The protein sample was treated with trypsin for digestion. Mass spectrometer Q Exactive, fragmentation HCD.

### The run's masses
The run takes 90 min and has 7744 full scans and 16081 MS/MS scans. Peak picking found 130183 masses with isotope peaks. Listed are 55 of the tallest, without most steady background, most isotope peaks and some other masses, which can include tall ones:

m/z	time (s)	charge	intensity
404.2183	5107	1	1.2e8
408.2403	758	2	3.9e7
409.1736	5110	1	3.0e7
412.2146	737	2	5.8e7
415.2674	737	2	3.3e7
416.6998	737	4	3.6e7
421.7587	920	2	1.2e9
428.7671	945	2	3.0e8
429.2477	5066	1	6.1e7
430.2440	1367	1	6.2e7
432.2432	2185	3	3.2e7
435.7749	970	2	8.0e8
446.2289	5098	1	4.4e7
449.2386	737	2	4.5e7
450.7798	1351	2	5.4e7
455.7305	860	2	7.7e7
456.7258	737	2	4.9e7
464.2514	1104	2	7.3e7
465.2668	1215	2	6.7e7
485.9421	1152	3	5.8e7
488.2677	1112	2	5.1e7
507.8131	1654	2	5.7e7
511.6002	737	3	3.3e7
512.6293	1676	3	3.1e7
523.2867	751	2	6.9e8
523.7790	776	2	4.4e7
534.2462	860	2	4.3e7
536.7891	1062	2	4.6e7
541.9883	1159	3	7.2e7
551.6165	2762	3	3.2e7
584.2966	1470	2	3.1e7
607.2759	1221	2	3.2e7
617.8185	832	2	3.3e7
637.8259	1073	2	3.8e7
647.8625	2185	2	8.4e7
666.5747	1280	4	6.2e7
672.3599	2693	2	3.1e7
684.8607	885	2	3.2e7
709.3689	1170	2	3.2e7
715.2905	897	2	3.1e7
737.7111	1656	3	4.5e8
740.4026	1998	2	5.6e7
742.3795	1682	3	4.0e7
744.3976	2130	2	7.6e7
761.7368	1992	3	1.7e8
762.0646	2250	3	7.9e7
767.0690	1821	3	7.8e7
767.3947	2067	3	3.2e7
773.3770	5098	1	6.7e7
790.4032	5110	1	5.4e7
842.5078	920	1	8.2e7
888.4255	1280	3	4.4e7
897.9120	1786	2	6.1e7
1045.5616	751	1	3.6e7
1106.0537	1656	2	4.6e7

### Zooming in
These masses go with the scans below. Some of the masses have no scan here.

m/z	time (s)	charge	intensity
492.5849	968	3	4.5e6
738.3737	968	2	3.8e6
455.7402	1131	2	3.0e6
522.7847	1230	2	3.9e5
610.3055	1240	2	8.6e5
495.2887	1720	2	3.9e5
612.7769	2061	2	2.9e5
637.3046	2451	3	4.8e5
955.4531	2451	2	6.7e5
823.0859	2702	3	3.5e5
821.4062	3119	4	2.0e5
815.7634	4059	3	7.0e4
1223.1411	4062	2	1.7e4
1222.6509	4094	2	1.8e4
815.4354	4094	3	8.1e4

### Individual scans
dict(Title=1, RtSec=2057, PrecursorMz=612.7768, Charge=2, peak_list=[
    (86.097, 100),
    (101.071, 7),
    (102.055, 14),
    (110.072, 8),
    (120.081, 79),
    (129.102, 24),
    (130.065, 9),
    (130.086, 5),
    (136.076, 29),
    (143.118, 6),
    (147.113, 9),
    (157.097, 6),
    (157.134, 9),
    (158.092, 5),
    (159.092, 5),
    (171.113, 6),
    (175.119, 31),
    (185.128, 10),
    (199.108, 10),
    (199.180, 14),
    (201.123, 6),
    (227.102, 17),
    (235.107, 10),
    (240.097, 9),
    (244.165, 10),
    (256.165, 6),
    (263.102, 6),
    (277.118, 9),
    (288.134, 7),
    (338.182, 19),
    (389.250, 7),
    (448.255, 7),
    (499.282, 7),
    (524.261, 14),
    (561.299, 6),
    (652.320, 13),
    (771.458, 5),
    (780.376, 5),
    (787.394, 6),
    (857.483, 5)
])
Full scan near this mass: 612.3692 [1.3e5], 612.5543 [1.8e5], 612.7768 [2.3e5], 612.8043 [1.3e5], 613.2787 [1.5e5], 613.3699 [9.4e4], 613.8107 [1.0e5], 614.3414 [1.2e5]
Annotated peaks: {"175.119": "y1 +R", "338.182": "y2 +Y", "524.261": "y3 +W", "652.320": "y4 +Q", "780.376": "y5 +Q", "158.092": "y1-NH3", "288.134": "a3", "101.071": "immonium Q", "102.055": "immonium E", "120.081": "immonium F", "136.076": "immonium Y", "159.092": "immonium W"}
Interpretation: [-17.0265]-QGFEQQWYR (high, 99%)

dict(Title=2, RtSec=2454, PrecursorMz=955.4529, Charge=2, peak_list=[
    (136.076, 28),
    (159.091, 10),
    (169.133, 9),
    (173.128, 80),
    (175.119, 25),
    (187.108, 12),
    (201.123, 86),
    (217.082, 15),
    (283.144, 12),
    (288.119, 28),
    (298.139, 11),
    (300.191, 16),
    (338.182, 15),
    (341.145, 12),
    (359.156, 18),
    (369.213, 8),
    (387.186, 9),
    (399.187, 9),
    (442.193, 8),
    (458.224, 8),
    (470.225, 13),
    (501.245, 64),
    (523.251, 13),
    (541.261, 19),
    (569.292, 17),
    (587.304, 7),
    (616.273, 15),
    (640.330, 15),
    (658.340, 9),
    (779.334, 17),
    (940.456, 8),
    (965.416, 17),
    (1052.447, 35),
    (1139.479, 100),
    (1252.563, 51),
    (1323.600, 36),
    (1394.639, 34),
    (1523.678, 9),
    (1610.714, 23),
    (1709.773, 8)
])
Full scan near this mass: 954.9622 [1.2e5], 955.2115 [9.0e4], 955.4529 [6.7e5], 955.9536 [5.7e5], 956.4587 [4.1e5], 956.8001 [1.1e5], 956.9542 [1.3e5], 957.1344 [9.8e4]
Annotated peaks: {"175.119": "y1 +R", "338.182": "y2 +Y", "501.245": "y3 +Y", "616.273": "y4 +D", "779.334": "y5 +Y", "965.416": "y6 +W", "1052.447": "y7 +S", "1139.479": "y8 +S", "1252.563": "y9 +I", "1323.600": "y10 +A", "1394.639": "y11 +A", "1523.678": "y12 +E", "1610.714": "y13 +S", "1709.773": "y14 +V", "201.123": "b2 +TV", "300.191": "b3 +V", "587.304": "b6 +SEA", "658.340": "b7 +A", "369.213": "b4-H2O", "569.292": "b6-H2O", "640.330": "b7-H2O", "173.128": "a2", "187.108": "int. VS", "217.082": "int. SE", "288.119": "int. SEA", "359.156": "int. SEAA", "387.186": "int. VSEA", "136.076": "immonium Y", "159.091": "immonium W"}
Interpretation: TVVSEAAISSWYDYYR (high, 99%)

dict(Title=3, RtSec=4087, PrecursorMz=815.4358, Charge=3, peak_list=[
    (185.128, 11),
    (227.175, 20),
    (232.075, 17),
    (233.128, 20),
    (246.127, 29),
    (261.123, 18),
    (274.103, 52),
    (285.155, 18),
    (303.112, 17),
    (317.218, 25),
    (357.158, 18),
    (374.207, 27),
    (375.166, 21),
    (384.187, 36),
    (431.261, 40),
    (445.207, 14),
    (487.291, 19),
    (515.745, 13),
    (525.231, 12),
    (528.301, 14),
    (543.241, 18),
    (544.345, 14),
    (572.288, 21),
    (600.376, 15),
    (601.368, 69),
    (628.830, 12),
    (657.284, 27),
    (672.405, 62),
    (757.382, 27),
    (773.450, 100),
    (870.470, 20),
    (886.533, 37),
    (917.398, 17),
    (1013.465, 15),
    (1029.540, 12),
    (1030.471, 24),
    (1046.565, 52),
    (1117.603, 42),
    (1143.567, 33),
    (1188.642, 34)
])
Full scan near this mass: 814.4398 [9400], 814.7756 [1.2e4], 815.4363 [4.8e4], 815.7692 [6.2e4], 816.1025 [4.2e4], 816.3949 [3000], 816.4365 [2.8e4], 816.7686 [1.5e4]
Annotated peaks: {"317.218": "y3 +GIK", "431.261": "y4 +N", "544.345": "y5 +L", "601.368": "y6 +G", "672.405": "y7 +A", "773.450": "y8 +T", "886.533": "y9 +L", "1046.565": "y10 +C[+57.0215]", "1117.603": "y11 +A", "1188.642": "y12 +A", "274.103": "b3 +SAD", "543.241": "b6 +PTA", "657.284": "b7 +N", "917.398": "b9 +PY", "1143.567": "b11 +LL", "1029.540": "y10-NH3", "525.231": "b6-H2O", "1013.465": "b10-NH3", "185.128": "int. LA", "227.175": "int. LL", "232.075": "int. AC[+57.0215]", "233.128": "int. PY-CO", "261.123": "int. PY", "285.155": "int. GLN", "303.112": "int. AAC[+57.0215]", "374.207": "int. PYL", "375.166": "int. NPY", "384.187": "int. PTAN", "487.291": "int. PYLL", "600.376": "int. PYLLL"}
Interpretation: SADPTANPYLLLAAC[+57.0215]LTAGLNGIK (high, 99%)

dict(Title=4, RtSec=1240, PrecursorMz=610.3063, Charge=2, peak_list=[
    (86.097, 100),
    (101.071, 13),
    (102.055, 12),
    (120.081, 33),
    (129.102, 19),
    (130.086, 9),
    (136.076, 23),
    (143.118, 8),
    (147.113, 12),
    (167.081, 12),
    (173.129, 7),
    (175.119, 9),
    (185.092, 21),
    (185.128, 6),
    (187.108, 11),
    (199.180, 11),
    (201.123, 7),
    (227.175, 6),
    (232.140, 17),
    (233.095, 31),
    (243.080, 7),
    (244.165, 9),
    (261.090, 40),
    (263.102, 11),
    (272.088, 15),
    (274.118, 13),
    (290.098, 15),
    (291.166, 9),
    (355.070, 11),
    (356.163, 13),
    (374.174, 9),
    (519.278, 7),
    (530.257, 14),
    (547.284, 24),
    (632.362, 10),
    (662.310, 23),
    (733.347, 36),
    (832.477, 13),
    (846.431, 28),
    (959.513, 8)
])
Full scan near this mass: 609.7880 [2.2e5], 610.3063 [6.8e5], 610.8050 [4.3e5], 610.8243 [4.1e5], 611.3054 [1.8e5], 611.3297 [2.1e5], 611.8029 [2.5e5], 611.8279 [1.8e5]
Annotated peaks: {"175.119": "y1 +R", "232.140": "y2 +G", "547.284": "y5 +SVE", "662.310": "y6 +D", "733.347": "y7 +A", "846.431": "y8 +L", "959.513": "y9 +I", "261.090": "b2 +EM", "374.174": "b3 +I", "530.257": "y5-NH3", "243.080": "b2-H2O", "356.163": "b3-H2O", "102.055": "a1", "233.095": "a2", "185.128": "int. LA", "187.108": "int. SV", "199.180": "int. IL-CO", "227.175": "int. IL", "86.097": "immonium L/I"}
Interpretation: EMILADSVEGR (high, 99%)

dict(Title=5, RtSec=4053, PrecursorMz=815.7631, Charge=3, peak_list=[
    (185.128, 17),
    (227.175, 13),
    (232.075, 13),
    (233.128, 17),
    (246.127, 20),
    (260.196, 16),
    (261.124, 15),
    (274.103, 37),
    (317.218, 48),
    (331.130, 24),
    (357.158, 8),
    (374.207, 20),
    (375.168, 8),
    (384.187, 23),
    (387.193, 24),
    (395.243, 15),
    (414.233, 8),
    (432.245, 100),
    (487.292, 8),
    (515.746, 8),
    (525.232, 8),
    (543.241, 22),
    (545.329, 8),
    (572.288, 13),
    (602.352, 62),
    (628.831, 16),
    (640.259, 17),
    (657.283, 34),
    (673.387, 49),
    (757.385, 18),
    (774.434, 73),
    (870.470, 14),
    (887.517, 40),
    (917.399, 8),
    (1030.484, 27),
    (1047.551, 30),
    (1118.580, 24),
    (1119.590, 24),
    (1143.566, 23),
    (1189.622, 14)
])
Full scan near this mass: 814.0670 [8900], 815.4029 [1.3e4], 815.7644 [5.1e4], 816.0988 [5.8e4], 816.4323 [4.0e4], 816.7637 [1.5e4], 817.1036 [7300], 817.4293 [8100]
Relative to scan 3, this peptide measures about 0.98 Da heavier. The peaks in common include that scan's b3, b6, b7, b9, b11 and y3. Moved by the same mass: that scan's y4 to 432.245, y5 to 545.329, y6 to 602.352, y7 to 673.387, y8 to 774.434.
Annotated peaks: {"260.196": "y2 +IK", "317.218": "y3 +G", "432.245": "y4 +N[+0.9840]", "545.329": "y5 +L", "602.352": "y6 +G", "673.387": "y7 +A", "774.434": "y8 +T", "887.517": "y9 +L", "1047.551": "y10 +C[+57.0215]", "1118.580": "y11 +A", "1189.622": "y12 +A", "274.103": "b3 +SAD", "543.241": "b6 +PTA", "657.283": "b7 +N", "917.399": "b9 +PY", "1030.484": "b10 +L", "1143.566": "b11 +L", "414.233": "y4-H2O", "525.232": "b6-H2O", "640.259": "b7-NH3", "185.128": "int. LA", "227.175": "int. LL", "232.075": "int. AC[+57.0215]", "233.128": "int. PY-CO", "261.124": "int. PY", "374.207": "int. PYL", "375.168": "int. NPY", "384.187": "int. PTAN", "487.292": "int. PYLL", "1119.590": "y11 13C"}
Interpretation: SADPTANPYLLLAAC[+57.0215]LTAGLN[+0.9840]GIK (high, 99%)

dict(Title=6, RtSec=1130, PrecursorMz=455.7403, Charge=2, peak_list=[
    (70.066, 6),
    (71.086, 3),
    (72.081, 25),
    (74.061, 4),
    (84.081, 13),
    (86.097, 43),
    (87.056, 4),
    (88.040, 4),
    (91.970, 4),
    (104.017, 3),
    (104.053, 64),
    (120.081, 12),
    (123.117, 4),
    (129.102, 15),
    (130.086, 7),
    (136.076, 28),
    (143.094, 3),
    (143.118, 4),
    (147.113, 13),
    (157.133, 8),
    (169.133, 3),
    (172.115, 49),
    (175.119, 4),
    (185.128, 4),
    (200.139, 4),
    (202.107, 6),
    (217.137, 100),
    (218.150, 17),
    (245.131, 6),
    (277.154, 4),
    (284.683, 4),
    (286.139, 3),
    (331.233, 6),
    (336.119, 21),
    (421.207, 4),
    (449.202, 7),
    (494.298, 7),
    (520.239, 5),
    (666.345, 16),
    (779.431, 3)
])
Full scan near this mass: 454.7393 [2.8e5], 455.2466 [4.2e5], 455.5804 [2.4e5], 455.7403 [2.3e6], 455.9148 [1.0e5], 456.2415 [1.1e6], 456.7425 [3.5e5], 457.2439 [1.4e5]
Annotated peaks: {"147.113": "y1 +K", "218.150": "y2 +A", "331.233": "y3 +L", "494.298": "y4 +Y", "666.345": "y6 +GD", "779.431": "y7 +I", "245.131": "b2 +MI", "129.102": "y1-H2O", "130.086": "y1-NH3", "200.139": "y2-H2O", "217.137": "a2", "157.133": "int. LA-CO", "185.128": "int. LA", "277.154": "int. YL", "286.139": "int. IGD", "336.119": "int. GDY", "449.202": "int. IGDY", "84.081": "immonium K-NH3", "86.097": "immonium L/I", "88.040": "immonium D", "104.053": "immonium M", "136.076": "immonium Y"}
Interpretation: MIGDYLAK (high, 99%)

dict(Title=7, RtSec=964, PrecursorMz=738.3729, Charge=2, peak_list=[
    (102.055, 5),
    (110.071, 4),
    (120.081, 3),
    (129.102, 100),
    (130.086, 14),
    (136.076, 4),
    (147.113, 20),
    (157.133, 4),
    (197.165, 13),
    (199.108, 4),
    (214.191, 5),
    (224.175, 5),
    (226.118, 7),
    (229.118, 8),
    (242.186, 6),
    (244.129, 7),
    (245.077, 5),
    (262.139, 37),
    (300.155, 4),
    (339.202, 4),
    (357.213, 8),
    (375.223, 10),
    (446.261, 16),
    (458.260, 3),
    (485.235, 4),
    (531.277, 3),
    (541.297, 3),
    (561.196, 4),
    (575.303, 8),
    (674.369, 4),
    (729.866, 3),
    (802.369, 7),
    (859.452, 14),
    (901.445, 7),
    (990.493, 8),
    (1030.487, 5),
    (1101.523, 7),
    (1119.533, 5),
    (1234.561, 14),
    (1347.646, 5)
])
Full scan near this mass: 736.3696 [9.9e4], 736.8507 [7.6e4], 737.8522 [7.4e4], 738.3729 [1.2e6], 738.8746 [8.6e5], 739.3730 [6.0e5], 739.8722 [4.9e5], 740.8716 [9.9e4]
Annotated peaks: {"147.113": "y1 +K", "262.139": "y2 +D", "375.223": "y3 +I", "446.261": "y4 +A", "575.303": "y5 +E", "674.369": "y6 +V", "859.452": "y9 +GGA", "990.493": "y10 +M", "1119.533": "y11 +E", "1234.561": "y12 +D", "1347.646": "y13 +I", "242.186": "b2 +KI", "357.213": "b3 +D", "802.369": "b8", "901.445": "b9 +V", "1030.487": "b10 +E", "1101.523": "b11 +A", "129.102": "y1-H2O", "130.086": "y1-NH3", "244.129": "y2-H2O", "224.175": "b2-H2O", "339.202": "b3-H2O", "214.191": "a2", "729.866": "precursor-NH3²⁺", "229.118": "int. ID", "245.077": "int. DE", "300.155": "int. AVE", "102.055": "immonium E"}
Interpretation: KIDEMGGAVEAIDK (high, 99%)

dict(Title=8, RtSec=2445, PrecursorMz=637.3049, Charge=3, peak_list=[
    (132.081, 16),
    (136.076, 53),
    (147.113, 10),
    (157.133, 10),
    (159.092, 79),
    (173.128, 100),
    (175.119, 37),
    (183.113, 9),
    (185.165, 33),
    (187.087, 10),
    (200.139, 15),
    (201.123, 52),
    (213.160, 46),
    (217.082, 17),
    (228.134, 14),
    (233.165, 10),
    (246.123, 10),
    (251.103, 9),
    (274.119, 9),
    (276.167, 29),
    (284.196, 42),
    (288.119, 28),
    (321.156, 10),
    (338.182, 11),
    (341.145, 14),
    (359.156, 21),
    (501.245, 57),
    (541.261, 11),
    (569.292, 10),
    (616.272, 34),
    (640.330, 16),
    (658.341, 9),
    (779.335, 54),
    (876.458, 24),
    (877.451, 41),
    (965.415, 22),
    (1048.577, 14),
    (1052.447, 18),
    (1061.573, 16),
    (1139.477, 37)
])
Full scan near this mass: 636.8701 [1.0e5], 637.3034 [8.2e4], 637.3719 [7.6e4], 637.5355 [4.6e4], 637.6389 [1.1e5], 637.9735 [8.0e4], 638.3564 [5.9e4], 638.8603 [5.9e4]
The same neutral mass as scan 2, at another charge and at about the same time. Recurring here: that scan's y1, y2, y3, y4, y5, y6, y7 and y8.
Annotated peaks: {"175.119": "y1 +R", "338.182": "y2 +Y", "501.245": "y3 +Y", "616.272": "y4 +D", "779.335": "y5 +Y", "965.415": "y6 +W", "1052.447": "y7 +S", "1139.477": "y8 +S", "201.123": "b2 +TV", "658.341": "b7", "321.156": "y2-NH3", "183.113": "b2-H2O", "569.292": "b6-H2O", "640.330": "b7-H2O", "173.128": "a2", "217.082": "int. SE", "246.123": "int. SW-CO", "274.119": "int. SW", "288.119": "int. SEA", "359.156": "int. SEAA", "136.076": "immonium Y", "159.092": "immonium W"}
Interpretation: TVVSEAAISSWYDYYR (high, 99%)

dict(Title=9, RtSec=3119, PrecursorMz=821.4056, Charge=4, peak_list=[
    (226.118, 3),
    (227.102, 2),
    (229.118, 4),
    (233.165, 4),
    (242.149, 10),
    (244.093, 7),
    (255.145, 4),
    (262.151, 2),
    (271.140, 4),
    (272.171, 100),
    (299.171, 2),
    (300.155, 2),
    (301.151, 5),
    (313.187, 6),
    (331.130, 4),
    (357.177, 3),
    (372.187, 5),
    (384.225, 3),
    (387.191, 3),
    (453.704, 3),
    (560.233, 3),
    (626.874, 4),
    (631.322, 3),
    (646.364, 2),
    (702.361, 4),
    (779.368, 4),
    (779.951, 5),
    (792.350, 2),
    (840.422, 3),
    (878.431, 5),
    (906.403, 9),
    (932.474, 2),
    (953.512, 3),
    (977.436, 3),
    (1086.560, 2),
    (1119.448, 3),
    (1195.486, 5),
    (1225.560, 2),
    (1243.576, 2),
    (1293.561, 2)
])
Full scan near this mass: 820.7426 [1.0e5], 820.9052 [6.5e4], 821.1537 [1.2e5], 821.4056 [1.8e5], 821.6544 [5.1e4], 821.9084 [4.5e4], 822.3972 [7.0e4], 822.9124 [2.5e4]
Annotated peaks: {"272.171": "y2 +PR", "631.322": "y5 +MID", "702.361": "y6 +A", "301.151": "b3 +TAQ", "372.187": "b4 +A", "255.145": "y2-NH3", "229.118": "int. DL", "242.149": "int. LQ", "271.140": "int. AQA", "300.155": "int. EAV", "313.187": "int. ALQ", "384.225": "int. QAAL"}
Interpretation: TAQAALQIAC[+57.0215]DLVDEGHKTEEEAVAMIDPR isolated at M+1 (low, 60%)

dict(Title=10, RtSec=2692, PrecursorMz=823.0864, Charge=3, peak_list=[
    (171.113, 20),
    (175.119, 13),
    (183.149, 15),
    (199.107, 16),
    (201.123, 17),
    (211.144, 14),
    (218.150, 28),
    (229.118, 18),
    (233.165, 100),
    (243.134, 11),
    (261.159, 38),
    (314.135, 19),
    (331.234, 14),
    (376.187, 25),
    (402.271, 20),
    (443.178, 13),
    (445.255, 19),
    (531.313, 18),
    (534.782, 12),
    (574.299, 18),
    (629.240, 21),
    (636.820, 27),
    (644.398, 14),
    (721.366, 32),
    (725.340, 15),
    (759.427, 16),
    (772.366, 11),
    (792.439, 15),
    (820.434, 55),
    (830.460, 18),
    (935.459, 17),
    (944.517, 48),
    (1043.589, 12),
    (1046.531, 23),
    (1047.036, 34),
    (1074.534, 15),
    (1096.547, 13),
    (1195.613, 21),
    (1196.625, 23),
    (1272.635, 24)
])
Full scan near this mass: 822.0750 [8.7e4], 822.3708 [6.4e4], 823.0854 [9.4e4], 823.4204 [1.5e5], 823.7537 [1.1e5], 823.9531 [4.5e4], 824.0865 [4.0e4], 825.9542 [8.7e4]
Annotated peaks: no ion series assigned
Interpretation: unknown

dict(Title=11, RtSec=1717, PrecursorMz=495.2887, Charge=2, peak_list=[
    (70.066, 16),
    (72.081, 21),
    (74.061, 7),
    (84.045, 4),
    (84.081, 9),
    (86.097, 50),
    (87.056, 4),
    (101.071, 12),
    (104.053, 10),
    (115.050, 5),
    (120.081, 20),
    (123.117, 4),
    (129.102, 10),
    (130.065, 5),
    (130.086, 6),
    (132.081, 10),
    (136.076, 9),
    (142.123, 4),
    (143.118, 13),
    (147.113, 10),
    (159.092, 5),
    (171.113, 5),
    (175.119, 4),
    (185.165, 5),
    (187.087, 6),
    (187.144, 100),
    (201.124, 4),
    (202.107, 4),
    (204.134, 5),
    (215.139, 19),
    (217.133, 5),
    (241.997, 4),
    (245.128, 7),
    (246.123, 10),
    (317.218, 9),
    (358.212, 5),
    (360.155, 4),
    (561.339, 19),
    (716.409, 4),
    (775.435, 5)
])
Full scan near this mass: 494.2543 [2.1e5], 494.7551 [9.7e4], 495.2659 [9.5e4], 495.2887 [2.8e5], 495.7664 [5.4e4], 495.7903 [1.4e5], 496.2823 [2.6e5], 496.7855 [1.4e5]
Annotated peaks: {"147.113": "y1 +K", "204.134": "y2 +G", "317.218": "y3 +I", "561.339": "y5 +PF", "775.435": "y7 +VD", "215.139": "b2 +TI", "129.102": "y1-H2O", "130.086": "y1-NH3", "74.061": "a1", "187.144": "a2", "143.118": "int. IG-CO", "171.113": "int. IG", "217.133": "int. PF-CO", "245.128": "int. PF", "358.212": "int. PFI", "360.155": "int. DPF", "70.066": "immonium P", "72.081": "immonium V", "84.081": "immonium K-NH3", "86.097": "immonium L/I", "120.081": "immonium F"}
Interpretation: TIVDPFIGK (high, 99%)

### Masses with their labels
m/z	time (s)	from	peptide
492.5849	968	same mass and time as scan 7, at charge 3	KIDEMGGAVEAIDK
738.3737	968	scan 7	KIDEMGGAVEAIDK
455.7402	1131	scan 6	MIGDYLAK
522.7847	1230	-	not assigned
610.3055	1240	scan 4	EMILADSVEGR
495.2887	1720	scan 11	TIVDPFIGK
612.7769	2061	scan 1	[-17.0265]-QGFEQQWYR
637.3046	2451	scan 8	TVVSEAAISSWYDYYR
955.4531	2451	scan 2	TVVSEAAISSWYDYYR
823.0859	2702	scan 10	not assigned
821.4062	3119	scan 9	TAQAALQIAC[+57.0215]DLVDEGHKTEEEAVAMIDPR isolated at M+1 (uncertain)
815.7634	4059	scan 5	SADPTANPYLLLAAC[+57.0215]LTAGLN[+0.9840]GIK
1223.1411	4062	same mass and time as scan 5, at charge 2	SADPTANPYLLLAAC[+57.0215]LTAGLN[+0.9840]GIK
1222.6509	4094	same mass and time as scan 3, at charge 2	SADPTANPYLLLAAC[+57.0215]LTAGLNGIK
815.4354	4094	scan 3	SADPTANPYLLLAAC[+57.0215]LTAGLNGIK